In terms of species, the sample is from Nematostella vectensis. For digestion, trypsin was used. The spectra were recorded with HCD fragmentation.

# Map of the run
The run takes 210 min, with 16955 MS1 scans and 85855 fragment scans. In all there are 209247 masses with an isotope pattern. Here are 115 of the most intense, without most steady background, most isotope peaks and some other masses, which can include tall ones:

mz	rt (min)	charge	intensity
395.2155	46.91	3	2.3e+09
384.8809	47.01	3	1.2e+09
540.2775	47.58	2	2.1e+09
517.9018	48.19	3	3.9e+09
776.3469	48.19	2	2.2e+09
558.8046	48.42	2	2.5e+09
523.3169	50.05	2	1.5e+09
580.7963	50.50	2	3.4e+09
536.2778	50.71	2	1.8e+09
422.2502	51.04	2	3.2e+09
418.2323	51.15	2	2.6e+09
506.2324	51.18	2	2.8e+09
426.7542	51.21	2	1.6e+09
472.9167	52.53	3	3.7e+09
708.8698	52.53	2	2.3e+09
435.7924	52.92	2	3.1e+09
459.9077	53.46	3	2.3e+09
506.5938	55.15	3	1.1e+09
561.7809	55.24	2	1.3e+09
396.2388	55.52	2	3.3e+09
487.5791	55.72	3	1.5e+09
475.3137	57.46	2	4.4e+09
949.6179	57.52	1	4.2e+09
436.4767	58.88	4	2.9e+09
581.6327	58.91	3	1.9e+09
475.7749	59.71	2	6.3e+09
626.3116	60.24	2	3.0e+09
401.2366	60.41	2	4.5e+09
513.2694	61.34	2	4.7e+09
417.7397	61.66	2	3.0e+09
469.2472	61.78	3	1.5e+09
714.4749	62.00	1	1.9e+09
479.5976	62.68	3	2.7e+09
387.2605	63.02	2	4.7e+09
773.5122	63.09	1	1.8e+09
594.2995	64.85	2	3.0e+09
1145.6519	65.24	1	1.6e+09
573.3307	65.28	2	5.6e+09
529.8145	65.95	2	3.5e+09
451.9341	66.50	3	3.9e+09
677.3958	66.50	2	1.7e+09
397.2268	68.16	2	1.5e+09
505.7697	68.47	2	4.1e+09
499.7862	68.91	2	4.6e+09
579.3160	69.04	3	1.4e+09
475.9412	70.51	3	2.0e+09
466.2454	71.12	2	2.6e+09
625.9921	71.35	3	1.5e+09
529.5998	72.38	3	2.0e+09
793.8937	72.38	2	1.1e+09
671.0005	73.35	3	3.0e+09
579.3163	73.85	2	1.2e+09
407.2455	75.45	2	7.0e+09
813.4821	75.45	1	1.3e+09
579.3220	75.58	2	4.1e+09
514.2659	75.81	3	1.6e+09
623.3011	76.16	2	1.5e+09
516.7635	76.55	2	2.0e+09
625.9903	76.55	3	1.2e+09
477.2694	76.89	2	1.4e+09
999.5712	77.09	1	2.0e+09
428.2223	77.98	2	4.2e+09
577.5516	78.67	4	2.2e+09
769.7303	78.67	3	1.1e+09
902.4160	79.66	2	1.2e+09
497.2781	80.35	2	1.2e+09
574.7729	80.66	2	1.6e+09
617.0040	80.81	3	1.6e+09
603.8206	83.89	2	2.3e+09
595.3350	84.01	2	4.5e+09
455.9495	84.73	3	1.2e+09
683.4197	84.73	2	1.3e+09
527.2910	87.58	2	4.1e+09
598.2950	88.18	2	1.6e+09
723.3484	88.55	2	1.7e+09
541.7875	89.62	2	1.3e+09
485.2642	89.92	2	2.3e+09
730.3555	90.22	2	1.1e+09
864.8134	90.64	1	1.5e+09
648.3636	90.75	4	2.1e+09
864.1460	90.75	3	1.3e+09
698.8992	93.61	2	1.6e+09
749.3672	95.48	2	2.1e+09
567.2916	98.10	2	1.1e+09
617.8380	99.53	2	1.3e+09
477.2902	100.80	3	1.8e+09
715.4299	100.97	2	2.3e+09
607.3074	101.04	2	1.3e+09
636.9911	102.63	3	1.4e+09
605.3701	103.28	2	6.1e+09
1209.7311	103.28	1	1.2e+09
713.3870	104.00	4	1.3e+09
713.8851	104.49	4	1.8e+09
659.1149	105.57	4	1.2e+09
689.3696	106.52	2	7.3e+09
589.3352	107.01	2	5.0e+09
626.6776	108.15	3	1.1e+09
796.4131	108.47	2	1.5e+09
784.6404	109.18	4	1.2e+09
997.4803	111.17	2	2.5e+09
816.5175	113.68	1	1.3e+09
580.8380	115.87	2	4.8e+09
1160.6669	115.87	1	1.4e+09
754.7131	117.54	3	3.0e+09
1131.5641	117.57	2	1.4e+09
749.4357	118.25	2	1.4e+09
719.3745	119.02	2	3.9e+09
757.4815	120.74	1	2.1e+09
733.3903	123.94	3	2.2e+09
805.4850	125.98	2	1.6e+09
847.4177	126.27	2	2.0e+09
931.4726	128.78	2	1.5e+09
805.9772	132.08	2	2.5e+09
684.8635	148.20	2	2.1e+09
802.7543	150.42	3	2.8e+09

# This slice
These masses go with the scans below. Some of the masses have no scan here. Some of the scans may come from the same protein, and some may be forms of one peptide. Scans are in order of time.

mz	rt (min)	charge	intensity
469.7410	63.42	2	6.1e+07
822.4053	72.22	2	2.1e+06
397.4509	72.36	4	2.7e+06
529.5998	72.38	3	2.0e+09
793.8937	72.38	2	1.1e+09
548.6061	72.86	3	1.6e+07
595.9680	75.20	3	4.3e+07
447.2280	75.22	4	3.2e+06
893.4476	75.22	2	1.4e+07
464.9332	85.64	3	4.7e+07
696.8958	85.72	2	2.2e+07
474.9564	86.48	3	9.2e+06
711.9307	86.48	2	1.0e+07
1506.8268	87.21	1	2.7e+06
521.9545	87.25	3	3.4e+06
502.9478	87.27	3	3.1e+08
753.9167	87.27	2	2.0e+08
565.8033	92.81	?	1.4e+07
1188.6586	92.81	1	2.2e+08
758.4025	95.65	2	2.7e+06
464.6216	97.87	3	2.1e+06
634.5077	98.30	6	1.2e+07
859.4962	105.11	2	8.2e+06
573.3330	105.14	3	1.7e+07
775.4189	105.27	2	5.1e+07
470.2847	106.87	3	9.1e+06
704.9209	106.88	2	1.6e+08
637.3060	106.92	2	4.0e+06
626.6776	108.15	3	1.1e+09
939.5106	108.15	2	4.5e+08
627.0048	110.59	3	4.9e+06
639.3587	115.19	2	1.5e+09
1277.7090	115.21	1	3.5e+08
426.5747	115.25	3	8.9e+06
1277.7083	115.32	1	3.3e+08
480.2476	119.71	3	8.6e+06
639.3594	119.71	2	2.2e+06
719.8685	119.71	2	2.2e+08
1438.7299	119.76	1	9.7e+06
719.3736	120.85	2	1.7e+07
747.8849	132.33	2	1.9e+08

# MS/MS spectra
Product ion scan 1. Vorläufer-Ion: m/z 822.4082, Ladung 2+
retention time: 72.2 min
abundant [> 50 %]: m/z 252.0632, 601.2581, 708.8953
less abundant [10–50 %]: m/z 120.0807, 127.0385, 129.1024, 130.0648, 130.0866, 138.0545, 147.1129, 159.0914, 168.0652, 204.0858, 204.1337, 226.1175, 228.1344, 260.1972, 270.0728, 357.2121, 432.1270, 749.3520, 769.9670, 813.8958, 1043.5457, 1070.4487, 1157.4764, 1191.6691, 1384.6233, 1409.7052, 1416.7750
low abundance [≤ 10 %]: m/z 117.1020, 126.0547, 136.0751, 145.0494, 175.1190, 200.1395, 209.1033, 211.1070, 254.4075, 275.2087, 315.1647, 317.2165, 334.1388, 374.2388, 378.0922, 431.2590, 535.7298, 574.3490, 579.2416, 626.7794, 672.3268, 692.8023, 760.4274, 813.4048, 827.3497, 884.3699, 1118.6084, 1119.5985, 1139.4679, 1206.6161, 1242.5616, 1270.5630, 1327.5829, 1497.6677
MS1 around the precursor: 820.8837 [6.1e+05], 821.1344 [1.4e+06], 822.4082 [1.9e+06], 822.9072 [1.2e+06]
Interpretation: AEREDPE(cam)WSLNIK, favoured
From: Vitellogenin (NEMVEDRAFT_v1g205229, A7S177), if the peptide is right
Labelled peaks: y1-H2O 129.1024 | y1-NH3 130.0866 | y1 147.1129 | immonium W 159.0914 | internal-LN-CO 200.1395 | internal-LN 228.1344 | y2 260.1972 | internal-SLN 315.1647 | y3-NH3 357.2121 | y3 374.2388 | b8++ 535.7298 | y5 574.3490 | b9++ 579.2416 | b5 601.2581 | b10-H2O++ 626.7794 | b11++ 692.8023 | b12++ 749.3520 | y6 760.4274 | p-H2O++ 813.4048 | p-NH3++ 813.8958 | b7 884.3699 | y8 1043.5457 | b8 1070.4487 | b9-H2O 1139.4679 | b9 1157.4764 | a10 1242.5616 | b10 1270.5630 | b11 1384.6233 | b12 1497.6677

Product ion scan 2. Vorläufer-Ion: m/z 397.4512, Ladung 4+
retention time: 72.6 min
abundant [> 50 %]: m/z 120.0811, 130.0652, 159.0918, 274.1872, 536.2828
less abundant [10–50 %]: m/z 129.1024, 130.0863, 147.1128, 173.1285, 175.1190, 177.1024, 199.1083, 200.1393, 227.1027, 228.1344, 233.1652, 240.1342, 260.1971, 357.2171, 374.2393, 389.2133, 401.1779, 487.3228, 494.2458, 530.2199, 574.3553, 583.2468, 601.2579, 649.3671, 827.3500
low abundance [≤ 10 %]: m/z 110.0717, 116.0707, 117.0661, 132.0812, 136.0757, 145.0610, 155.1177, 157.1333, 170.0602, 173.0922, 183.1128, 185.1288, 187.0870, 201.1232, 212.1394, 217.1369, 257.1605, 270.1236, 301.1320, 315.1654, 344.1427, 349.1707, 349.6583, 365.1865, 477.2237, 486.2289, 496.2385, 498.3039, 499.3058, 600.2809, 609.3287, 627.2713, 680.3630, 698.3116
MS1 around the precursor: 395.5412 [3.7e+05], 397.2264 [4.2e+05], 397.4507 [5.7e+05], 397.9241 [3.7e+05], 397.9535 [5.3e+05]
Interpretation: AEREDPEWSLNIK, secure
From: Vitellogenin (NEMVEDRAFT_v1g205229, A7S177)
Labelled peaks: y1-H2O 129.1024 | y1-NH3 130.0863 | y1 147.1128 | immonium W 159.0918 | a2 173.0922 | y2 260.1971 | b5++ 301.1320 | internal-SLN 315.1654 | b6++ 349.6583 | y3-NH3 357.2171 | y3 374.2393 | internal-RED 401.1779 | b4 486.2289 | y4 487.3228 | internal-ERED 530.2199 | y5 574.3553 | b5-H2O 583.2468 | b5 601.2579 | b6 698.3116 | b7 827.3500

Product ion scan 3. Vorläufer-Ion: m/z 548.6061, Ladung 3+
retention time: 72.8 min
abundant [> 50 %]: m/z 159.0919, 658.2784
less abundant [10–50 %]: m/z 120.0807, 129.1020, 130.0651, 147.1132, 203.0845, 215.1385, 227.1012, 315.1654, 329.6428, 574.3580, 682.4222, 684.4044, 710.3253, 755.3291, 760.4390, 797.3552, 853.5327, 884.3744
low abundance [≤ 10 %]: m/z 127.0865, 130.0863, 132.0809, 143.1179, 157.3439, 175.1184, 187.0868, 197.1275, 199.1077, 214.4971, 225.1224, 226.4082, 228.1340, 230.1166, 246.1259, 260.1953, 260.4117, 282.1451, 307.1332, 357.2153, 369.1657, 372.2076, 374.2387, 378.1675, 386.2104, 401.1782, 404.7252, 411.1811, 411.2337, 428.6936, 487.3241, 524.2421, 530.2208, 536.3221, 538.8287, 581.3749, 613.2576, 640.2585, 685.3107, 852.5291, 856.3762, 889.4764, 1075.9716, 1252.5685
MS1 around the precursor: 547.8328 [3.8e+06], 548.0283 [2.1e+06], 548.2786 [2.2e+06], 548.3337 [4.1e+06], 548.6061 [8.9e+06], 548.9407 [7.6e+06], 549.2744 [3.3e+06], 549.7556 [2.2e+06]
Interpretation: (cam)-AEREDPEWSLNIK, uncertain; or AE(cam)REDPEWSLNIK, outside chance; or AERE(cam)DPEWSLNIK, outside chance
The site of the modification is ambiguous.
From: Vitellogenin (NEMVEDRAFT_v1g205229, A7S177), if the peptide is right
Labelled peaks (best match): y1-H2O 129.1020 | y1-NH3 130.0863 | y1 147.1132 | immonium W 159.0919 | internal-PE-CO 199.1077 | internal-PE 227.1012 | internal-LN 228.1340 | a2 230.1166 | y2 260.1953 | internal-SLN 315.1654 | b5++ 329.6428 | y3-NH3 357.2153 | b6-H2O++ 369.1657 | y6-NH3++ 372.2076 | y3 374.2387 | b6++ 378.1675 | a3 386.2104 | internal-RED 401.1782 | y4 487.3241 | internal-ERED 530.2208 | y5 574.3580 | b5-H2O 640.2585 | b5 658.2784 | b6 755.3291 | y6 760.4390 | a7 856.3762 | b7 884.3744 | y7 889.4764 | b10-H2O 1252.5685

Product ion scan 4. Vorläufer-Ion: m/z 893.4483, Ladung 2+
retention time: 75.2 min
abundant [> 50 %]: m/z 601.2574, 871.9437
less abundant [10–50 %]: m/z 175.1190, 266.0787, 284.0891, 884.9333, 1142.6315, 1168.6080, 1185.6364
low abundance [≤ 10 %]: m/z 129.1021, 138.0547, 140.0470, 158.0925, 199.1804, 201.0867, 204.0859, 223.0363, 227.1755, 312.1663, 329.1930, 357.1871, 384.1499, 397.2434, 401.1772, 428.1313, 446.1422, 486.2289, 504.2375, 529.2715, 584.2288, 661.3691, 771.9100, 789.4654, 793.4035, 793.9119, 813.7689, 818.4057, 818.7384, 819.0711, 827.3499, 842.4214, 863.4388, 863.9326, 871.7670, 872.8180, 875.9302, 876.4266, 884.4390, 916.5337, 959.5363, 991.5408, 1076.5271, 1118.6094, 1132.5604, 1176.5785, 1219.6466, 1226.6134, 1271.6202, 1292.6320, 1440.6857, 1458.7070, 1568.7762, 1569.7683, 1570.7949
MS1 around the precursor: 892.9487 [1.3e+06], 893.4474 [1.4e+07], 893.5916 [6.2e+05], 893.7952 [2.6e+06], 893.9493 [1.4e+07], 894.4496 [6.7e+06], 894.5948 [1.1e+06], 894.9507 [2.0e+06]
Compared with scan 2, this peptide measures about 199.11 Da heavier. The peaks in common include scan 2's b4, b5 and b7.
Interpretation: AEREDPEWSLNIK(carb)R, probable
From: Vitellogenin (NEMVEDRAFT_v1g205229, A7S177)
Labelled peaks: y1-NH3 158.0925 | y1 175.1190 | b2 201.0867 | a3 329.1930 | b3 357.1871 | internal-RED 401.1772 | b4 486.2289 | b5-NH3 584.2288 | b5 601.2574 | y12++ 793.4035 | y12++ isotope 793.9119 | b7 827.3499 | p-H2O++ 884.4390 | p-NH3++ 884.9333 | y7 959.5363 | y9-NH3 1168.6080 | y9 1185.6364 | b12 1440.6857 | y12-NH3 1568.7762 | y12-NH3 isotope 1569.7683

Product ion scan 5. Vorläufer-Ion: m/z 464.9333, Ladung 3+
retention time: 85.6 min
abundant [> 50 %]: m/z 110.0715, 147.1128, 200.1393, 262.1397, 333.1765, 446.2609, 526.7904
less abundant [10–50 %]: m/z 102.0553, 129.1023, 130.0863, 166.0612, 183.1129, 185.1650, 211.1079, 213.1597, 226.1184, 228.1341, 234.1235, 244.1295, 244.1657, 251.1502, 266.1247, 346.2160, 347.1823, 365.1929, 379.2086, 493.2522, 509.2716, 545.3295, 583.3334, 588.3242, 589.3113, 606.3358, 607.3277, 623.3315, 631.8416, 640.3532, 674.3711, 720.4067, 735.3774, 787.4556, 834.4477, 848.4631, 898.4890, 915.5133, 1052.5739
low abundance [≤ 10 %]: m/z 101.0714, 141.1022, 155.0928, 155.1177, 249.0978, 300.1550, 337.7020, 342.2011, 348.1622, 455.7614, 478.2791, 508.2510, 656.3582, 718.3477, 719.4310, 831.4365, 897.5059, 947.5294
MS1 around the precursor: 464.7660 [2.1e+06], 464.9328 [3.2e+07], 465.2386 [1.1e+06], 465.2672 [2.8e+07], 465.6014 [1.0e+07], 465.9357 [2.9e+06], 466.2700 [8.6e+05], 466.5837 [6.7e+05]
Interpretation: INIHQLEVLADK, secure
From: Vitellogenin (NEMVEDRAFT_v1g205229, A7S177)
Labelled peaks: immonium Q 101.0714 | immonium E 102.0553 | immonium H 110.0715 | y1-H2O 129.1023 | y1-NH3 130.0863 | y1 147.1128 | internal-VL-CO 185.1650 | a2 200.1393 | b2-NH3 211.1079 | internal-VL 213.1597 | b2 228.1341 | y2-H2O 244.1295 | internal-IH 251.1502 | y2 262.1397 | internal-HQ 266.1247 | internal-LAD 300.1550 | y3 333.1765 | internal-LEV 342.2011 | internal-NIH 365.1929 | internal-IHQ 379.2086 | y4 446.2609 | b4 478.2791 | internal-NIHQ 493.2522 | internal-HQLE 508.2510 | y9++ 526.7904 | y5 545.3295 | y10++ 583.3334 | b5-H2O 588.3242 | b5-NH3 589.3113 | b5 606.3358 | y11-NH3++ 631.8416 | y11++ 640.3532 | y6-H2O 656.3582 | y6 674.3711 | y7 787.4556 | b7-NH3 831.4365 | b7 848.4631 | y8-H2O 897.5059 | y8-NH3 898.4890 | y8 915.5133 | b8 947.5294 | y9 1052.5739

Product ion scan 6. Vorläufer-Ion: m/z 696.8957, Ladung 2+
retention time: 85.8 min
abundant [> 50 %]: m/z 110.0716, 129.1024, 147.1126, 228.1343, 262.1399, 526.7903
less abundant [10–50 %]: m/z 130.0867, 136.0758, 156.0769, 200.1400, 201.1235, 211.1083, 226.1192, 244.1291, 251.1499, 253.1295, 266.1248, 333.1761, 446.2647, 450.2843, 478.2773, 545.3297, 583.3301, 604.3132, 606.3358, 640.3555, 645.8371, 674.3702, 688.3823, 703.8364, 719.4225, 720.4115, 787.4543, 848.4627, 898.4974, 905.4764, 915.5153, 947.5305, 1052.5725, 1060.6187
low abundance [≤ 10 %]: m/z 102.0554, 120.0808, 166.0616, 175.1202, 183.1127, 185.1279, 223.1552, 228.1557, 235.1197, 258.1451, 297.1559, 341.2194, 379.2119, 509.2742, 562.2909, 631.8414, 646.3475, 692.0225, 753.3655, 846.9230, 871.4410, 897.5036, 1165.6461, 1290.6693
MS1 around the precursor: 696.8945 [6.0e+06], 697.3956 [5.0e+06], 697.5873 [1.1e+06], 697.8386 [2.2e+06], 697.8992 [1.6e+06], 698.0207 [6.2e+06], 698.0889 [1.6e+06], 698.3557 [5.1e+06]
The same neutral mass as scan 5, at another charge and at about the same time. Shared peaks include scan 5's y5, y6, y7, y8, y9, y9++, y10++ and y11++.
Interpretation: INIHQLEVLADK, secure
From: Vitellogenin (NEMVEDRAFT_v1g205229, A7S177)
Labelled peaks: immonium E 102.0554 | immonium H 110.0716 | y1-H2O 129.1024 | y1-NH3 130.0867 | y1 147.1126 | internal-LA 185.1279 | a2 200.1400 | b2-NH3 211.1083 | internal-IH-CO 223.1552 | b2 228.1343 | y2-H2O 244.1291 | internal-IH 251.1499 | y2 262.1399 | internal-HQ 266.1248 | y3 333.1761 | b3 341.2194 | internal-IHQ 379.2119 | y4 446.2647 | a4 450.2843 | b4 478.2773 | y9++ 526.7903 | y5 545.3297 | y10++ 583.3301 | b5 606.3358 | y11-NH3++ 631.8414 | y11++ 640.3555 | y6 674.3702 | p-NH3++ 688.3823 | b6 719.4225 | y7 787.4543 | b7 848.4627 | y8-H2O 897.5036 | y8-NH3 898.4974 | y8 915.5153 | b8 947.5305 | y9 1052.5725 | b9 1060.6187 | y10 1165.6461

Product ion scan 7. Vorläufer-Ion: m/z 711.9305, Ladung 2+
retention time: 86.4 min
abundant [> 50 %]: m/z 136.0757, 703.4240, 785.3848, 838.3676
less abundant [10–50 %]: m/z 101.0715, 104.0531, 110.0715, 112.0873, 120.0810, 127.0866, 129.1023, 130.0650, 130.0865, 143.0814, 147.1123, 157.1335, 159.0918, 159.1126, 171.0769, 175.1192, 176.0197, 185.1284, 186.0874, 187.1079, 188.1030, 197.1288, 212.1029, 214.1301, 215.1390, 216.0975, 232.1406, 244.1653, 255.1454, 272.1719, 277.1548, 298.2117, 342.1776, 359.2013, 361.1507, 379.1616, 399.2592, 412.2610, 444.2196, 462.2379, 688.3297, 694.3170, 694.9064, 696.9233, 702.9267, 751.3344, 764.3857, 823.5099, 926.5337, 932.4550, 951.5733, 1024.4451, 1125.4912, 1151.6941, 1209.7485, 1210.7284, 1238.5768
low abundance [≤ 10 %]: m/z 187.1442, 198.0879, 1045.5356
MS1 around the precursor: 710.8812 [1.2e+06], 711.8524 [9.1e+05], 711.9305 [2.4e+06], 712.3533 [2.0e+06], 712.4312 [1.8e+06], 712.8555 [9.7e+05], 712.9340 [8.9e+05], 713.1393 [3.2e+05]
Interpretation: (cam)-RGILNLVQISPR, favoured
From: Vitellogenin (NEMVEDRAFT_v1g205229, A7S177), if the peptide is right
Labelled peaks: immonium Q 101.0715 | immonium R-NH3 112.0873 | y1 175.1192 | b1 214.1301 | y2-NH3 255.1454 | y2 272.1719 | y3-NH3 342.1776 | y3 359.2013 | b7++ 412.2610 | p-H2O++ 702.9267 | p-NH3++ 703.4240 | b7 823.5099 | y8 926.5337 | b8 951.5733 | b10 1151.6941 | y11 1209.7485

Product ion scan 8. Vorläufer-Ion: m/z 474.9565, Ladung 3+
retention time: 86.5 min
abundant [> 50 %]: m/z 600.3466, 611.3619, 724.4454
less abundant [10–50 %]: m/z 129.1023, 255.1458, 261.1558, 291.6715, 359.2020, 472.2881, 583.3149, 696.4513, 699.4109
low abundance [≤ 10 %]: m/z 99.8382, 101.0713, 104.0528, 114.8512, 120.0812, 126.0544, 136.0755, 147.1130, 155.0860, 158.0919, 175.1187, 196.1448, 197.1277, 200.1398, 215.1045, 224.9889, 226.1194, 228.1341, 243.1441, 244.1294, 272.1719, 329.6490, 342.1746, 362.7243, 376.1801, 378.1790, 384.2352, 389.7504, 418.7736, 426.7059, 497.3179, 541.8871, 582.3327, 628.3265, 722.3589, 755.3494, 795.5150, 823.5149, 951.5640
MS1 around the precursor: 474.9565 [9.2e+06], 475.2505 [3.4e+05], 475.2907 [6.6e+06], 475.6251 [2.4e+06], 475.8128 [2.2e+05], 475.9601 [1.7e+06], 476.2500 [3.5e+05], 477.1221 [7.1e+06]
Interpretation: (cam)-RGILNLVQISPR, favoured
From: Vitellogenin (NEMVEDRAFT_v1g205229, A7S177), if the peptide is right
Labelled peaks: immonium Q 101.0713 | y1-NH3 158.0919 | y1 175.1187 | y4-NH3++ 228.1341 | y2-NH3 255.1458 | y2 272.1719 | y5-H2O++ 291.6715 | y3-NH3 342.1746 | y3 359.2020 | b6++ 362.7243 | b3 384.2352 | y4 472.2881 | b4 497.3179 | y5-H2O 582.3327 | y5-NH3 583.3149 | y5 600.3466 | b5 611.3619 | a6 696.4513 | y6 699.4109 | b6 724.4454 | a7 795.5150 | b7 823.5149 | b8 951.5640

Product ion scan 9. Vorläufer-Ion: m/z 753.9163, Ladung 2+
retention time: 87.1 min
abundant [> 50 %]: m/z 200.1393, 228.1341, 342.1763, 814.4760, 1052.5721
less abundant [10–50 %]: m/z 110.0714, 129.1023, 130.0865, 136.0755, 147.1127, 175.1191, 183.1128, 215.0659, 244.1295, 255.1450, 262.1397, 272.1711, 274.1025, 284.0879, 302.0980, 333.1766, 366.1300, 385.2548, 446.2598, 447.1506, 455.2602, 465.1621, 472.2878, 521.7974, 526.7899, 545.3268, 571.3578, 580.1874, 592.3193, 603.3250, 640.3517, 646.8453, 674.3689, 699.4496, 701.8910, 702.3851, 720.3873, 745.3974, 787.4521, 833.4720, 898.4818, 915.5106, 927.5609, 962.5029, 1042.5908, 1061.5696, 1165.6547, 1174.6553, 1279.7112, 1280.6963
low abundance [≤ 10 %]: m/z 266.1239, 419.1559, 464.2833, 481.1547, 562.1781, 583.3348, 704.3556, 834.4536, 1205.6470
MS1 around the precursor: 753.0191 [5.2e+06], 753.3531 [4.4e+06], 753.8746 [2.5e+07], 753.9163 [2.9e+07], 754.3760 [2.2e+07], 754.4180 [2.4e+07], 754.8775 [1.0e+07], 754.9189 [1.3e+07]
Relative to scan 5, the neutral mass is about 114.04 Da heavier. Shared peaks include scan 5's y5, y6, y7, y8, y9, y9++, y10++ and y11++. Shifted by that mass: scan 5's b2 to 342.1763 (b3 here), b4 to 592.3193 (b5 here), b7 to 962.5029 (b8 here), b8 to 1061.5696 (b9 here).
Interpretation: NINIHQLEVLADK, secure
From: Vitellogenin (NEMVEDRAFT_v1g205229, A7S177)
Labelled peaks: immonium H 110.0714 | y1-H2O 129.1023 | y1-NH3 130.0865 | y1 147.1127 | a2 200.1393 | b2 228.1341 | y2-H2O 244.1295 | y2 262.1397 | internal-HQ 266.1239 | y3 333.1766 | b3 342.1763 | y4 446.2598 | b4 455.2602 | y9++ 526.7899 | y5 545.3268 | y10++ 583.3348 | b5 592.3193 | y11++ 640.3517 | y6 674.3689 | p-NH3++ 745.3974 | y7 787.4521 | y8-NH3 898.4818 | y8 915.5106 | b8 962.5029 | y9 1052.5721 | b9 1061.5696 | y10 1165.6547 | b10 1174.6553

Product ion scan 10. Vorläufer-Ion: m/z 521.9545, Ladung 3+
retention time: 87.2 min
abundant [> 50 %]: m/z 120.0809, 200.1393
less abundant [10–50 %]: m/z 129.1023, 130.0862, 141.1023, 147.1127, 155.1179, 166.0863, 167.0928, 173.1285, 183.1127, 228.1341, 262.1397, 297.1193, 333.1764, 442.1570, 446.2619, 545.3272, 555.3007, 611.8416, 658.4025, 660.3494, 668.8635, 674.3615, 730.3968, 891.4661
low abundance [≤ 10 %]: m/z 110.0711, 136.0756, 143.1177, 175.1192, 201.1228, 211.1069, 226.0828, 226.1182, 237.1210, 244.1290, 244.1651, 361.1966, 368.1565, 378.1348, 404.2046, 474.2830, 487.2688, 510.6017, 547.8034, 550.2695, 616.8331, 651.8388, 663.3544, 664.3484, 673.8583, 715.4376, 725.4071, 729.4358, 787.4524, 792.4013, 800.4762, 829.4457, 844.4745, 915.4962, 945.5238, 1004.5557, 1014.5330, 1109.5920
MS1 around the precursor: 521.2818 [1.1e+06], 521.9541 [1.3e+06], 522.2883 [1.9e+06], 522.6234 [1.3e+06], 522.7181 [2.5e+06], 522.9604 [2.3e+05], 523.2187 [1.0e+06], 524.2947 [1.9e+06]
Relative to scan 9, this peptide measures about 57.02 Da heavier. Shared peaks include that scan's b2, y1, y2, y3, y4, y5 and y7. Shifted by that mass, divided by the ion's charge: that scan's y9 to 1109.5920, y9++ to 555.3007, y10++ to 611.8416, y11++ to 668.8635.
Interpretation: NINIH(cam)QLEVLADK, favoured
From: Vitellogenin (NEMVEDRAFT_v1g205229, A7S177), if the peptide is right
Labelled peaks: immonium H 110.0711 | y1-H2O 129.1023 | y1-NH3 130.0862 | y1 147.1127 | y3++ 167.0928 | a2 200.1393 | b2-NH3 211.1069 | b2 228.1341 | y2-H2O 244.1290 | y2 262.1397 | y3 333.1764 | y4 446.2619 | y5 545.3272 | internal-NIH(cam)Q 550.2695 | y9++ 555.3007 | y10++ 611.8416 | y11-NH3++ 660.3494 | y11++ 668.8635 | y12++ 725.4071 | y7 787.4524 | y9 1109.5920

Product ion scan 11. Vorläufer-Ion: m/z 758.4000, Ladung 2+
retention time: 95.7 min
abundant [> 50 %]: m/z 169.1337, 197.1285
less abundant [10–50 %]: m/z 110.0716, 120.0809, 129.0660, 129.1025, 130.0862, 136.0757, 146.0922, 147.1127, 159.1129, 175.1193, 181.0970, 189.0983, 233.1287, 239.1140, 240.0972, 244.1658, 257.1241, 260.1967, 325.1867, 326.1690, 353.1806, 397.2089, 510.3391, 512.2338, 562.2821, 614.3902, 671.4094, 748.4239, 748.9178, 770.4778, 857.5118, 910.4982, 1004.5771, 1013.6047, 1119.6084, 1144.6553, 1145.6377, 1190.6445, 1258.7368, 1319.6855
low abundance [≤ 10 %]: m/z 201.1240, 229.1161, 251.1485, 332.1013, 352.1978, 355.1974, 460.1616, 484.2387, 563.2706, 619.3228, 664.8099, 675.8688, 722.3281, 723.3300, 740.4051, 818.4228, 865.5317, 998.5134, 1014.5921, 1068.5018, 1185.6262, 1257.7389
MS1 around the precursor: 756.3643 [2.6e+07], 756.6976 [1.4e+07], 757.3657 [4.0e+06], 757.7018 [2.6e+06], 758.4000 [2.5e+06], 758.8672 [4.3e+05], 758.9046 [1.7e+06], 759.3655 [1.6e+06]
Interpretation: PVEADFSVGPSGLIK, probable
From: Vitellogenin (NEMVEDRAFT_v1g205229, A7S177)
Labelled peaks: immonium F 120.0809 | y1-H2O 129.1025 | y1-NH3 130.0862 | y1 147.1127 | a2 169.1337 | b2 197.1285 | y2 260.1967 | b3 326.1690 | internal-PSGL 355.1974 | b4 397.2089 | a5 484.2387 | b5 512.2338 | y6 614.3902 | y7 671.4094 | y8 770.4778 | y9 857.5118 | y10 1004.5771 | b11-H2O 1068.5018 | y11 1119.6084 | y12 1190.6445 | y13 1319.6855

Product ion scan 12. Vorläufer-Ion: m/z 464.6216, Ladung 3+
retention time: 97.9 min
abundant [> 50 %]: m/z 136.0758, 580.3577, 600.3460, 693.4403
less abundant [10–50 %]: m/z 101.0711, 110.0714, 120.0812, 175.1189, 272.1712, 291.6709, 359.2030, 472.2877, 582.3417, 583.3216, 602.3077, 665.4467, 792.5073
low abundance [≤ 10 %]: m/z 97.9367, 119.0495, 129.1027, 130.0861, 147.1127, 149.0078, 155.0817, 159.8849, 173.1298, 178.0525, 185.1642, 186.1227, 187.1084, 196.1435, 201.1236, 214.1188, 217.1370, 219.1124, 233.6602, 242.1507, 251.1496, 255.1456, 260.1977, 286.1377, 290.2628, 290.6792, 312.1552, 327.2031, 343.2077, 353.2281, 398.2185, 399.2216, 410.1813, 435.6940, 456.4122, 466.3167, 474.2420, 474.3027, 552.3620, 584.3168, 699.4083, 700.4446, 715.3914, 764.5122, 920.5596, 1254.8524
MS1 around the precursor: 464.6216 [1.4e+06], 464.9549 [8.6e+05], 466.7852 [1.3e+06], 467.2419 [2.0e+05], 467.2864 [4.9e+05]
Interpretation: (+26)-RGILNLVQISPR, favoured
From: Vitellogenin (NEMVEDRAFT_v1g205229, A7S177), if the peptide is right
Labelled peaks: immonium Q 101.0711 | internal-IS-CO 173.1298 | y1 175.1189 | internal-IS 201.1236 | b4++ 233.6602 | internal-QI 242.1507 | y2-NH3 255.1456 | y2 272.1712 | b5++ 290.6792 | y5-H2O++ 291.6709 | internal-NLV 327.2031 | b3 353.2281 | y3 359.2030 | b4 466.3167 | y4 472.2877 | a5 552.3620 | b5 580.3577 | y5-NH3 583.3216 | y5 600.3460 | a6 665.4467 | b6 693.4403 | y6 699.4083 | a7 764.5122 | b7 792.5073 | b8 920.5596

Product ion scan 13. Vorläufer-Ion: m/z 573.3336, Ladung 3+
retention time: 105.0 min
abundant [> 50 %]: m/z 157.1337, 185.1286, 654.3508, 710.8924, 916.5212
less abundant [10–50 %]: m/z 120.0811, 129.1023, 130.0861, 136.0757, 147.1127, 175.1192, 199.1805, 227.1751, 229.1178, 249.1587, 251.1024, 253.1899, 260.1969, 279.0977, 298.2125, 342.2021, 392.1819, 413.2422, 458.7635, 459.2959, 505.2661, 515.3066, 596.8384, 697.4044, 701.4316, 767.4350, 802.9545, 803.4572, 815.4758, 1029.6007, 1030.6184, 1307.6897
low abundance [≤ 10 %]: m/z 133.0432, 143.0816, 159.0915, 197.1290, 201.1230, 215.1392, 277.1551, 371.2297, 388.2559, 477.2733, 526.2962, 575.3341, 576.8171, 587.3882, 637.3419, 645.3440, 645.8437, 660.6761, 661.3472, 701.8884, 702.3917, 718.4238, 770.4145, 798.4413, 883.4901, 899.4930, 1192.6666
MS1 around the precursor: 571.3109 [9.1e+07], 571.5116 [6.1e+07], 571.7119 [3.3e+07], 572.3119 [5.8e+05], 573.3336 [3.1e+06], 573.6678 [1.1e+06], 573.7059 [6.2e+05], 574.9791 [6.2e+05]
Interpretation: LALLDYLTNNKAQLK, secure
From: Vitellogenin (NEMVEDRAFT_v1g205229, A7S177)
Labelled peaks: y1-H2O 129.1023 | y1-NH3 130.0861 | immonium Y 136.0757 | y1 147.1127 | a2 157.1337 | b2 185.1286 | internal-LT-H2O 197.1290 | internal-LL-CO 199.1805 | internal-LD-CO 201.1230 | internal-LT 215.1392 | internal-LL 227.1751 | internal-LD 229.1178 | internal-YL-CO 249.1587 | internal-DY-CO 251.1024 | y2 260.1969 | internal-YL 277.1551 | internal-DY 279.0977 | b3 298.2125 | internal-LLD 342.2021 | y3-NH3 371.2297 | y3 388.2559 | internal-LDY 392.1819 | internal-ALLD 413.2422 | y8++ 458.7635 | y4 459.2959 | internal-LLDY 505.2661 | y9++ 515.3066 | y5 587.3882 | y10++ 596.8384 | y11-H2O++ 645.3440 | y11-NH3++ 645.8437 | y11++ 654.3508 | y6 701.4316 | y12-H2O++ 701.8884 | y12-H2O++ isotope 702.3917 | y12++ 710.8924 | y13++ 767.4350 | y7-NH3 798.4413 | y14++ 802.9545 | y14++ isotope 803.4572 | y7 815.4758 | y8-NH3 899.4930 | y8 916.5212 | y9 1029.6007 | y10 1192.6666 | y11 1307.6897

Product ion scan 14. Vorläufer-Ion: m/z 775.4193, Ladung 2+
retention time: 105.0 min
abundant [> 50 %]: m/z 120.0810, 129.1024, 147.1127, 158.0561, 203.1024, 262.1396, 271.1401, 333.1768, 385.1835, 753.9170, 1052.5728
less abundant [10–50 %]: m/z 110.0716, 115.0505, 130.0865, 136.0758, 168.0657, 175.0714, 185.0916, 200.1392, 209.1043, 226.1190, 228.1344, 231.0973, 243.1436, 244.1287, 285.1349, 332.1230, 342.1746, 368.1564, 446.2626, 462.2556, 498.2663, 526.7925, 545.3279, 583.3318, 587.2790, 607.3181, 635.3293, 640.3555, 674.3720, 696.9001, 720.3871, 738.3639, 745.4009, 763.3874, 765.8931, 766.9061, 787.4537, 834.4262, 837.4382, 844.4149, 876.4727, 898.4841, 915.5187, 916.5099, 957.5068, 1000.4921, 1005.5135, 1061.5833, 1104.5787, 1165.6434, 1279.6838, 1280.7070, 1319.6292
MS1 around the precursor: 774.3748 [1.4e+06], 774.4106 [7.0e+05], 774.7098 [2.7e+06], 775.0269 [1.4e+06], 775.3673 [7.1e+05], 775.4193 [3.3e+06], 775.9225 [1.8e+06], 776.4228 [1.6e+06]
Against scan 9, the neutral mass is about 43.01 Da heavier. The peaks in common include that scan's y6, y7, y8, y9, y9++, y10, y10++ and y11++. Shifted by that mass: scan 9's b2 to 271.1401, b3 to 385.1835, b4 to 498.2663, b5 to 635.3293, b8 to 1005.5135.
Interpretation: (carb)-NINIHQLEVLADK, probable
From: Vitellogenin (NEMVEDRAFT_v1g205229, A7S177)
Labelled peaks: immonium H 110.0716 | y1-H2O 129.1024 | y1-NH3 130.0865 | y1 147.1127 | b1 158.0561 | internal-IN-CO 200.1392 | internal-IN 228.1344 | a2 243.1436 | y2-H2O 244.1287 | y2 262.1396 | b2 271.1401 | y3 333.1768 | b3-NH3 368.1564 | b3 385.1835 | y4 446.2626 | b4 498.2663 | y9++ 526.7925 | y5 545.3279 | y10++ 583.3318 | b5 635.3293 | y11++ 640.3555 | y6 674.3720 | y12++ 696.9001 | b6 763.3874 | p-NH3++ 766.9061 | y7 787.4537 | b7 876.4727 | y8-NH3 898.4841 | y8 915.5187 | b8 1005.5135 | y9 1052.5728 | b9 1104.5787 | y10 1165.6434 | y11 1279.6838

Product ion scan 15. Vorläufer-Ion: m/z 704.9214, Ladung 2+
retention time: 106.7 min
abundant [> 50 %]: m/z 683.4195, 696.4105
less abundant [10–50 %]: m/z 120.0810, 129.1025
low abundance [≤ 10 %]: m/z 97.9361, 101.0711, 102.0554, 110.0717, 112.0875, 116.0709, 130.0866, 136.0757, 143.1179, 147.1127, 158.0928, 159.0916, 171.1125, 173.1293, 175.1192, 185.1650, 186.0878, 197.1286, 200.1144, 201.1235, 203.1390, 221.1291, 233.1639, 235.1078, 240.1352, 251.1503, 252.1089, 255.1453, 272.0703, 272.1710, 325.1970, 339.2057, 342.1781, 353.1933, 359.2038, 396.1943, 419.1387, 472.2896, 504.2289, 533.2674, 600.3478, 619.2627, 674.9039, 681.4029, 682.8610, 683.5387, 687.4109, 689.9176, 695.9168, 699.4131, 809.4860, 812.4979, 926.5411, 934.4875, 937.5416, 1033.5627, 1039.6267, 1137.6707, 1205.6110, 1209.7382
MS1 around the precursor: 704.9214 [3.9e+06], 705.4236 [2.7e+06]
Interpretation: (carb)-RGILNLVQISPR, probable
From: Vitellogenin (NEMVEDRAFT_v1g205229, A7S177)
Labelled peaks: immonium Q 101.0711 | immonium R-NH3 112.0875 | internal-GI-CO 143.1179 | y1-NH3 158.0928 | internal-GI 171.1125 | internal-IS-CO 173.1293 | y1 175.1192 | b1 200.1144 | internal-IS 201.1235 | y2-NH3 255.1453 | y2 272.1710 | y3-NH3 342.1781 | b3-NH3 353.1933 | y3 359.2038 | y4 472.2896 | y5 600.3478 | y6-H2O 681.4029 | p-H2O++ 695.9168 | p-NH3++ 696.4105 | y6 699.4131 | y7 812.4979 | y8 926.5411 | y9 1039.6267 | b10 1137.6707 | y11 1209.7382

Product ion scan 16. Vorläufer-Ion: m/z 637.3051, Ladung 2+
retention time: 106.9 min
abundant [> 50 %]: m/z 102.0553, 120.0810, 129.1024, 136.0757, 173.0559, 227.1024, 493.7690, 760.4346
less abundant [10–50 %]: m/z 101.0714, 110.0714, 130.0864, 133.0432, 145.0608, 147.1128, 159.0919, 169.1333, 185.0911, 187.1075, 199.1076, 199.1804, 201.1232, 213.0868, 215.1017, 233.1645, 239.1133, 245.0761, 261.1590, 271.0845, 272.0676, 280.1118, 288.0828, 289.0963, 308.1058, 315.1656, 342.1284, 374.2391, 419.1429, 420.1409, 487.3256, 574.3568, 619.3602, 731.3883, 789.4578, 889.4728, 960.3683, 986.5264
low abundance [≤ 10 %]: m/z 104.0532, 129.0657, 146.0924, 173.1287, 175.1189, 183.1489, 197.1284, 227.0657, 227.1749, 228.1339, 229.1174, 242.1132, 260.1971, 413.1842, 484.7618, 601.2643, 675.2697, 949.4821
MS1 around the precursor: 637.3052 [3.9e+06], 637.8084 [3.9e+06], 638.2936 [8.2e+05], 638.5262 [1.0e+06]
Relative to scan 2, the neutral mass is about 313.18 Da lighter. The peaks in common include scan 2's y1, y2, y3, y4 and y5. Shifted by that mass: scan 2's b5 to 288.0828 (b2 here).
Interpretation: (carb)-EDPEWSLNIK, probable
From: Vitellogenin (NEMVEDRAFT_v1g205229, A7S177)
Labelled peaks: immonium E 102.0553 | y1-H2O 129.1024 | y1-NH3 130.0864 | a1 145.0608 | y1 147.1128 | immonium W 159.0919 | b1 173.0559 | y2 260.1971 | b2 288.0828 | internal-SLN 315.1656 | internal-DPE 342.1284 | y3 374.2391 | internal-PEW 413.1842 | y8-H2O++ 484.7618 | y4 487.3256 | y8++ 493.7690 | y5 574.3568 | y6 760.4346 | y7 889.4728 | y8 986.5264

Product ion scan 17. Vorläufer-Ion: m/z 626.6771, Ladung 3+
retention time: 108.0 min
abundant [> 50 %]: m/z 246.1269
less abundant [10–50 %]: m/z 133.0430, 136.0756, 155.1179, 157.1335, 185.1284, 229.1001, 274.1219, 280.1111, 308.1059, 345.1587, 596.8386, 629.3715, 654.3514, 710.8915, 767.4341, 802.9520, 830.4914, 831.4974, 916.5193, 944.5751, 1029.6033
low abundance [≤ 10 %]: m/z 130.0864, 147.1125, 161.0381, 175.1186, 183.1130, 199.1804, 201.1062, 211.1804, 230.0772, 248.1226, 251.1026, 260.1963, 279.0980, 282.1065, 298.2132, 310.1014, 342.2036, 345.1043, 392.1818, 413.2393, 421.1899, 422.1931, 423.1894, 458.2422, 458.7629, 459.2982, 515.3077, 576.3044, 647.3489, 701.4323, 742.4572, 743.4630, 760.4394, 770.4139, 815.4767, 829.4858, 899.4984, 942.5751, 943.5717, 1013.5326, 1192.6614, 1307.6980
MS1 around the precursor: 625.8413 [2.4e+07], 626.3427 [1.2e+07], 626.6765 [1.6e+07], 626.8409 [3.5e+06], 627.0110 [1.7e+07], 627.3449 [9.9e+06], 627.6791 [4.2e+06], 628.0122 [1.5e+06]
Against scan 13, the neutral mass is about 160.03 Da heavier. Shared peaks include scan 13's y9++, y10, y10++, y11, y11++, y12++, y13++ and y14++. Moved by the same mass: that scan's b2 to 345.1587 (b3 here), b3 to 458.2422 (b4 here).
Interpretation: C(cam)LALLDYLTNNKAQLK, secure
From: Vitellogenin (NEMVEDRAFT_v1g205229, A7S177)
Labelled peaks: y1-NH3 130.0864 | a1 133.0430 | immonium Y 136.0756 | y1 147.1125 | internal-LA-CO 157.1335 | internal-LA 185.1284 | a2 246.1269 | internal-DY-CO 251.1026 | y2 260.1963 | b2 274.1219 | internal-DY 279.0980 | internal-LAL 298.2132 | internal-LLD 342.2036 | b3 345.1587 | internal-LDY 392.1818 | internal-ALLD 413.2393 | b4 458.2422 | y8++ 458.7629 | y9++ 515.3077 | y10++ 596.8386 | y11++ 654.3514 | y6 701.4323 | y12++ 710.8915 | y13++ 767.4341 | y14++ 802.9520 | y7 815.4767 | y8-NH3 899.4984 | y8 916.5193 | y9 1029.6033 | y10 1192.6614 | y11 1307.6980

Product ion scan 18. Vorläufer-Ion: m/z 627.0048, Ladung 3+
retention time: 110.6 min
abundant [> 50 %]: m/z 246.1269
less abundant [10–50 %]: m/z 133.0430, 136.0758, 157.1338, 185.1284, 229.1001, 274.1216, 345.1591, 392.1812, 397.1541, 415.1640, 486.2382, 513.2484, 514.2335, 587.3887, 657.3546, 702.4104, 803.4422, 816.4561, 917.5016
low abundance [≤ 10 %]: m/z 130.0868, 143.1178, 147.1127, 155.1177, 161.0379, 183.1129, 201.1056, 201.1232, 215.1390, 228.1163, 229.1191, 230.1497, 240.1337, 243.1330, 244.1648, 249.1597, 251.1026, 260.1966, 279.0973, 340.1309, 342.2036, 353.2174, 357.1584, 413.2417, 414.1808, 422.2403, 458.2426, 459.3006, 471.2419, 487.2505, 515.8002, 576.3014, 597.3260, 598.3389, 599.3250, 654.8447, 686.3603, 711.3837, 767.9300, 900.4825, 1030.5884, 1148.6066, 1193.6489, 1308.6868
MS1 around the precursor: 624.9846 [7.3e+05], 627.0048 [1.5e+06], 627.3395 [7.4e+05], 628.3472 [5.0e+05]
Against scan 17, the neutral mass is about 0.98 Da heavier. Recurring here: scan 17's b2, b3, b4, y1 and y2. Moved by the same mass, divided by the ion's charge: that scan's y6 to 702.4104, y7 to 816.4561, y8 to 917.5016, y9 to 1030.5884, y9++ to 515.8002.
Interpretation: C(cam)LALLDYLTNN(deam)KAQLK, secure
From: Vitellogenin (NEMVEDRAFT_v1g205229, A7S177)
Labelled peaks: y1-NH3 130.0868 | a1 133.0430 | immonium Y 136.0758 | y1 147.1127 | internal-LA-CO 157.1338 | internal-LA 185.1284 | internal-LD-CO 201.1232 | internal-LT 215.1390 | internal-LD 229.1191 | y4++ 230.1497 | a2 246.1269 | internal-DY-CO 251.1026 | y2 260.1966 | b2 274.1216 | internal-DY 279.0973 | internal-LLD 342.2036 | b3 345.1591 | internal-LDY 392.1812 | internal-ALLD 413.2417 | b4 458.2426 | y4 459.3006 | y9++ 515.8002 | y5 587.3887 | y10++ 597.3260 | y11++ 654.8447 | b6 686.3603 | y6 702.4104 | y12++ 711.3837 | y13++ 767.9300 | y14++ 803.4422 | y7 816.4561 | y8-NH3 900.4825 | y8 917.5016 | y9 1030.5884 | y10 1193.6489 | y11 1308.6868

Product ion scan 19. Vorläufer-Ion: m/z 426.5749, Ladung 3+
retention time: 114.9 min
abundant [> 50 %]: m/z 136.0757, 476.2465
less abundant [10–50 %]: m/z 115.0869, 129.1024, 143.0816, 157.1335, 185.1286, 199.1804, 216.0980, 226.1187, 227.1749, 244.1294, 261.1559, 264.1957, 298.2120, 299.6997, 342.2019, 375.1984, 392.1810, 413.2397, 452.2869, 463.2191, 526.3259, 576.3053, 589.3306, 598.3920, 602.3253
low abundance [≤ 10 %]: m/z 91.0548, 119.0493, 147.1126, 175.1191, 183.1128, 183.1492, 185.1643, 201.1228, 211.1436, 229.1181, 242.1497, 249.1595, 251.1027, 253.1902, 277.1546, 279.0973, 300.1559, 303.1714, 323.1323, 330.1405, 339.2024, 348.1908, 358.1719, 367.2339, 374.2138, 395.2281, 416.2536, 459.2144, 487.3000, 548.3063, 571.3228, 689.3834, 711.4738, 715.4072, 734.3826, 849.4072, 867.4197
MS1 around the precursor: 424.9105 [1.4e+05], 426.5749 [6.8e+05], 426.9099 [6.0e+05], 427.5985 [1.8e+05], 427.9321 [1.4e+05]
Relative to scan 13, the neutral mass is about 440.28 Da lighter. The peaks in common include that scan's b2, b3 and y1. Shifted by that mass: scan 13's y6 to 261.1559 (y2 here), y7 to 375.1984 (y3 here), y8 to 476.2465 (y4 here), y9 to 589.3306 (y5 here), y11 to 867.4197 (y7 here).
Interpretation: LALLDYLTNNK, secure
From: Vitellogenin (NEMVEDRAFT_v1g205229, A7S177)
Labelled peaks: y1-H2O 129.1024 | immonium Y 136.0757 | y1 147.1126 | a2 157.1335 | b2 185.1286 | internal-LL-CO 199.1804 | internal-LD-CO 201.1228 | internal-TN 216.0980 | internal-LL 227.1749 | internal-LD 229.1181 | y2-NH3 244.1294 | internal-YL-CO 249.1595 | internal-DY-CO 251.1027 | y2 261.1559 | internal-YL 277.1546 | internal-DY 279.0973 | b3 298.2120 | internal-TNN 330.1405 | internal-LLD 342.2019 | y3-NH3 358.1719 | y3 375.1984 | internal-LDY 392.1810 | internal-ALLD 413.2397 | y4 476.2465 | b5 526.3259 | y5-H2O 571.3228 | y5 589.3306 | b6 689.3834 | y6-H2O 734.3826 | y7-H2O 849.4072 | y7 867.4197

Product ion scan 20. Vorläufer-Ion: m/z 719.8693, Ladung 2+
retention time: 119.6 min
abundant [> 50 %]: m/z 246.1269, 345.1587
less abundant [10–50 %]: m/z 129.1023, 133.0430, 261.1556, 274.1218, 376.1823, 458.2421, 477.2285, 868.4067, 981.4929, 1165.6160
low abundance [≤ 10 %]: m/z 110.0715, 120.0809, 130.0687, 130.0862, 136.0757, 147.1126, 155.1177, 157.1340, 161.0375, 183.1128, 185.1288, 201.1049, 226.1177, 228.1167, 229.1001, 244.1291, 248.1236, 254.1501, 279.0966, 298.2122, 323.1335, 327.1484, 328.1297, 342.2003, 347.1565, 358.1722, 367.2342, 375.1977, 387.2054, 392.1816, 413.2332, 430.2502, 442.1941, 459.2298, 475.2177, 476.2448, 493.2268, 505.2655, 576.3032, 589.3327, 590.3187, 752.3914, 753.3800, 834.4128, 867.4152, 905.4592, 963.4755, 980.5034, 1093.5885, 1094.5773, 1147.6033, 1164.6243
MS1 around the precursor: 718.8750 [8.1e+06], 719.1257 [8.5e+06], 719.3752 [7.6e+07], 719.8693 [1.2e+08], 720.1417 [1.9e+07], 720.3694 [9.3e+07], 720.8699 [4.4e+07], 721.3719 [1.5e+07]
Against scan 18, the neutral mass is about 440.27 Da lighter. Recurring here: that scan's b2, b3, b4 and y1. Moved by the same mass: scan 18's y7 to 376.1823 (y3 here), y8 to 477.2285 (y4 here), y9 to 590.3187 (y5 here), y10 to 753.3800 (y6 here), y11 to 868.4067 (y7 here).
Interpretation: C(cam)LALLDYLTN(deam)NK, probable
From: Vitellogenin (NEMVEDRAFT_v1g205229, A7S177)
Labelled peaks: y1-H2O 129.1023 | y1-NH3 130.0862 | a1 133.0430 | immonium Y 136.0757 | y1 147.1126 | internal-LA-CO 157.1340 | internal-LA 185.1288 | y2-NH3 244.1291 | a2 246.1269 | y2 261.1556 | b2 274.1218 | internal-DY 279.0966 | internal-LAL 298.2122 | b3-H2O 327.1484 | internal-LLD 342.2003 | b3 345.1587 | y3-H2O 358.1722 | y3 376.1823 | internal-LDY 392.1816 | a4 430.2502 | b4 458.2421 | y4 477.2285 | internal-DYLT 493.2268 | internal-LLDY 505.2655 | y5 590.3187 | y6 753.3800 | y7 868.4067 | y8-H2O 963.4755 | y8 981.4929 | y9 1094.5773 | y10-H2O 1147.6033 | y10 1165.6160

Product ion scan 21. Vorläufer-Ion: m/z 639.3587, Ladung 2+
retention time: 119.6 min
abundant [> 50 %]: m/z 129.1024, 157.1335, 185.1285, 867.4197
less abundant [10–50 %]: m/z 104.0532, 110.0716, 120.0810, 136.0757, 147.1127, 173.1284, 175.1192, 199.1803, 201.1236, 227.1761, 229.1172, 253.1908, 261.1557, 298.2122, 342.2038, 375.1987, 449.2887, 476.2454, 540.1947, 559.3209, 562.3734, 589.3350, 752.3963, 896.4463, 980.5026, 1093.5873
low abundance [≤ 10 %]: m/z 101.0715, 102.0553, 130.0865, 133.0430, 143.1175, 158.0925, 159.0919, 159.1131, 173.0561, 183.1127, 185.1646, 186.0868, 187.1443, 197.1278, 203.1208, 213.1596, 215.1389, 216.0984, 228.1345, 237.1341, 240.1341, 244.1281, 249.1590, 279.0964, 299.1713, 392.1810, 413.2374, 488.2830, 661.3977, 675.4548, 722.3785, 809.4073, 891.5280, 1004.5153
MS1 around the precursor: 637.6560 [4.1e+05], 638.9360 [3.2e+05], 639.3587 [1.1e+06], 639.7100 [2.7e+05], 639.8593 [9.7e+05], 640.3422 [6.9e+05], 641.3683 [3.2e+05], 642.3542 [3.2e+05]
Same neutral mass as scan 19, at another charge, but 5 min later. The peaks in common include that scan's b2, b3, y1, y2, y3, y4, y5 and y7.
Interpretation: LALLDYLTNNK, secure
From: Vitellogenin (NEMVEDRAFT_v1g205229, A7S177)
Labelled peaks: y1-H2O 129.1024 | y1-NH3 130.0865 | immonium Y 136.0757 | y1 147.1127 | a2 157.1335 | b2 185.1285 | internal-LT-CO 187.1443 | internal-LT-H2O 197.1278 | internal-LL-CO 199.1803 | internal-LD-CO 201.1236 | internal-LT 215.1389 | internal-TN 216.0984 | internal-LL 227.1761 | internal-LD 229.1172 | y2-NH3 244.1281 | y2 261.1557 | internal-DY 279.0964 | b3 298.2122 | internal-LLD 342.2038 | y3 375.1987 | internal-LDY 392.1810 | internal-ALLD 413.2374 | y4 476.2454 | y5 589.3350 | y6 752.3963 | y7 867.4197 | y8 980.5026 | y9 1093.5873

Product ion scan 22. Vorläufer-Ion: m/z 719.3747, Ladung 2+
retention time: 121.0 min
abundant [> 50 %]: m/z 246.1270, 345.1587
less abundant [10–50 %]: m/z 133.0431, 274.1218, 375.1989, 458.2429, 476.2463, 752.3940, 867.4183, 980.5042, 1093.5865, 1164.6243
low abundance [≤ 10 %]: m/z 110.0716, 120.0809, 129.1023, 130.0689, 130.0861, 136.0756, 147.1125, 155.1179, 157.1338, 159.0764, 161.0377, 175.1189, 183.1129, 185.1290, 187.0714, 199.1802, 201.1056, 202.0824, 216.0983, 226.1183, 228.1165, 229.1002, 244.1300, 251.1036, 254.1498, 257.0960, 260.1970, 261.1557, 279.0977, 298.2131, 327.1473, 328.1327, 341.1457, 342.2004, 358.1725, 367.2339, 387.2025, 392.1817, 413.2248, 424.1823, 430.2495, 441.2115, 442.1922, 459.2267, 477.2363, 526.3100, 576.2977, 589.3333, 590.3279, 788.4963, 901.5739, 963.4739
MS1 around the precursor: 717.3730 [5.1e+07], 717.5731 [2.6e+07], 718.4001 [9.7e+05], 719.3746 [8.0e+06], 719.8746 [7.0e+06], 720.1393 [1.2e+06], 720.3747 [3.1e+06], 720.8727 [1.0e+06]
Against scan 20, this peptide measures about 0.99 Da lighter. Shared peaks include scan 20's b2, b3, b4, y1 and y2. Shifted by that mass: that scan's y3 to 375.1989, y4 to 476.2463, y5 to 589.3333, y6 to 752.3940, y7 to 867.4183.
Interpretation: C(cam)LALLDYLTNNK, secure
From: Vitellogenin (NEMVEDRAFT_v1g205229, A7S177)
Labelled peaks: y1-H2O 129.1023 | y1-NH3 130.0861 | a1 133.0431 | immonium Y 136.0756 | y1 147.1125 | internal-LA-CO 157.1338 | internal-LA 185.1290 | internal-TN 216.0983 | y2-NH3 244.1300 | a2 246.1270 | internal-DY-CO 251.1036 | y2 261.1557 | b2 274.1218 | internal-DY 279.0977 | internal-LAL 298.2131 | b3-H2O 327.1473 | internal-LLD 342.2004 | b3 345.1587 | y3-NH3 358.1725 | y3 375.1989 | internal-LDY 392.1817 | a4 430.2495 | b4 458.2429 | y4 476.2463 | y5 589.3333 | y6 752.3940 | y7 867.4183 | y8-NH3 963.4739 | y8 980.5042 | y9 1093.5865 | y10 1164.6243

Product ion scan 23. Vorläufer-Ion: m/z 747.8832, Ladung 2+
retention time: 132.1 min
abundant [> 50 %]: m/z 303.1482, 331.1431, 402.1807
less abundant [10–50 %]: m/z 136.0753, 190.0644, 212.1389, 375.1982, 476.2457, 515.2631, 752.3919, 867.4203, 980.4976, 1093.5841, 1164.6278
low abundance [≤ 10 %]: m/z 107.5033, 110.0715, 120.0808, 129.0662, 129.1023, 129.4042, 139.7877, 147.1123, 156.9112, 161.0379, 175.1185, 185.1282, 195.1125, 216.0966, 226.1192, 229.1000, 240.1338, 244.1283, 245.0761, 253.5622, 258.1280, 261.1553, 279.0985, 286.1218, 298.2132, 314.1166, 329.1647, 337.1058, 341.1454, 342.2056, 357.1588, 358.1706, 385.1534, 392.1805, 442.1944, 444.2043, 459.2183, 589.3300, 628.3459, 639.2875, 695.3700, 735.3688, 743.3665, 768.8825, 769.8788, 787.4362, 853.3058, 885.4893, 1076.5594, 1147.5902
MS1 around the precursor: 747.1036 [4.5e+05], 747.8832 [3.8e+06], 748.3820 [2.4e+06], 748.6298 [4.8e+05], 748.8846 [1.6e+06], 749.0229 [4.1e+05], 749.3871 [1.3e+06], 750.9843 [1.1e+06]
Relative to scan 22, this peptide measures about 57.02 Da heavier. The peaks in common include scan 22's y3, y4, y5, y6, y7, y8, y9 and y10. Shifted by that mass: that scan's b2 to 331.1431, b3 to 402.1807, b4 to 515.2631.
Interpretation: (cam)-C(cam)LALLDYLTNNK, uncertain
From: Vitellogenin (NEMVEDRAFT_v1g205229, A7S177), if the peptide is right
Labelled peaks: y1-H2O 129.1023 | immonium Y 136.0753 | y1 147.1123 | internal-LA 185.1282 | a1 190.0644 | internal-TN 216.0966 | y2-NH3 244.1283 | y2 261.1553 | internal-DY 279.0985 | internal-LAL 298.2132 | a2 303.1482 | b2 331.1431 | y3-NH3 358.1706 | y3 375.1982 | internal-LDY 392.1805 | b3 402.1807 | y4-NH3 459.2183 | y4 476.2457 | b4 515.2631 | y5 589.3300 | b5 628.3459 | y6-NH3 735.3688 | y6 752.3919 | y7 867.4203 | y8 980.4976 | y9-NH3 1076.5594 | y9 1093.5841 | y10-NH3 1147.5902 | y10 1164.6278

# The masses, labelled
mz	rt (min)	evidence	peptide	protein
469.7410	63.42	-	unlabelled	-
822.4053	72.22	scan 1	AEREDPE(cam)WSLNIK (uncertain)	Vitellogenin (A7S177), if the peptide is right
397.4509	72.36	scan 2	AEREDPEWSLNIK	Vitellogenin (A7S177)
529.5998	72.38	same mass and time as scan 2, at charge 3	AEREDPEWSLNIK	Vitellogenin (A7S177)
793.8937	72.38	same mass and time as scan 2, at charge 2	AEREDPEWSLNIK	Vitellogenin (A7S177)
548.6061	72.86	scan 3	(cam)-AEREDPEWSLNIK (only a guess)	Vitellogenin (A7S177), if the peptide is right
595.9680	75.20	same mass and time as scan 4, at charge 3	AEREDPEWSLNIK(carb)R	Vitellogenin (A7S177)
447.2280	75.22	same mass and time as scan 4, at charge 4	AEREDPEWSLNIK(carb)R	Vitellogenin (A7S177)
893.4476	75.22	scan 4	AEREDPEWSLNIK(carb)R	Vitellogenin (A7S177)
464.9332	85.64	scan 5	INIHQLEVLADK	Vitellogenin (A7S177)
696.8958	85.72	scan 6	INIHQLEVLADK	Vitellogenin (A7S177)
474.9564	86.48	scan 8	(cam)-RGILNLVQISPR (uncertain)	Vitellogenin (A7S177), if the peptide is right
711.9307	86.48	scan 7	(cam)-RGILNLVQISPR (uncertain)	Vitellogenin (A7S177), if the peptide is right
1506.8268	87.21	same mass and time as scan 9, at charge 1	NINIHQLEVLADK	Vitellogenin (A7S177)
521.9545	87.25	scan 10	NINIH(cam)QLEVLADK (uncertain)	Vitellogenin (A7S177), if the peptide is right
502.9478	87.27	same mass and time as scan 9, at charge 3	NINIHQLEVLADK	Vitellogenin (A7S177)
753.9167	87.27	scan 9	NINIHQLEVLADK	Vitellogenin (A7S177)
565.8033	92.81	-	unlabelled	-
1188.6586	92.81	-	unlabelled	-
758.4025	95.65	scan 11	PVEADFSVGPSGLIK	Vitellogenin (A7S177)
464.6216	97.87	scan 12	(+26)-RGILNLVQISPR (uncertain)	Vitellogenin (A7S177), if the peptide is right
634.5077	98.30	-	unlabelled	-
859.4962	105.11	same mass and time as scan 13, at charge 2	LALLDYLTNNKAQLK	Vitellogenin (A7S177)
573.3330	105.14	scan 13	LALLDYLTNNKAQLK	Vitellogenin (A7S177)
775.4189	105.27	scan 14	(carb)-NINIHQLEVLADK	Vitellogenin (A7S177)
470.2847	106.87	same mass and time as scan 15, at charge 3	(carb)-RGILNLVQISPR	Vitellogenin (A7S177)
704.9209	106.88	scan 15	(carb)-RGILNLVQISPR	Vitellogenin (A7S177)
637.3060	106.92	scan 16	(carb)-EDPEWSLNIK	Vitellogenin (A7S177)
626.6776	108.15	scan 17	C(cam)LALLDYLTNNKAQLK	Vitellogenin (A7S177)
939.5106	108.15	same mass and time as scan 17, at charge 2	C(cam)LALLDYLTNNKAQLK	Vitellogenin (A7S177)
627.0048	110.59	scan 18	C(cam)LALLDYLTNN(deam)KAQLK	Vitellogenin (A7S177)
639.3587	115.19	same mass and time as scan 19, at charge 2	LALLDYLTNNK	Vitellogenin (A7S177)
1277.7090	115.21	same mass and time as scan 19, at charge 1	LALLDYLTNNK	Vitellogenin (A7S177)
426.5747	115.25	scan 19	LALLDYLTNNK	Vitellogenin (A7S177)
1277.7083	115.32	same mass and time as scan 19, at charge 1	LALLDYLTNNK	Vitellogenin (A7S177)
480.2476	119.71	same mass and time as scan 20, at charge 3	C(cam)LALLDYLTN(deam)NK	Vitellogenin (A7S177)
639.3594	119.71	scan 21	LALLDYLTNNK	Vitellogenin (A7S177)
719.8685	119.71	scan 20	C(cam)LALLDYLTN(deam)NK	Vitellogenin (A7S177)
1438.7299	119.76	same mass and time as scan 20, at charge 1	C(cam)LALLDYLTN(deam)NK	Vitellogenin (A7S177)
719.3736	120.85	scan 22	C(cam)LALLDYLTNNK	Vitellogenin (A7S177)
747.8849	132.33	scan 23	(cam)-C(cam)LALLDYLTNNK (uncertain)	Vitellogenin (A7S177), if the peptide is right

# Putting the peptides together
- Scans 2, 4, 5, 6, 9, 11, 13, 14, 15, 16, 17, 18, 19, 20, 21 and 22: 11 peptides of Vitellogenin (NEMVEDRAFT_v1g205229, A7S177). These scans cover residues 48-63, 143-155, 174-188 and 192-216 of its 1488 residues. Scans 1, 3, 7, 8, 10, 12 and 23 may belong here too.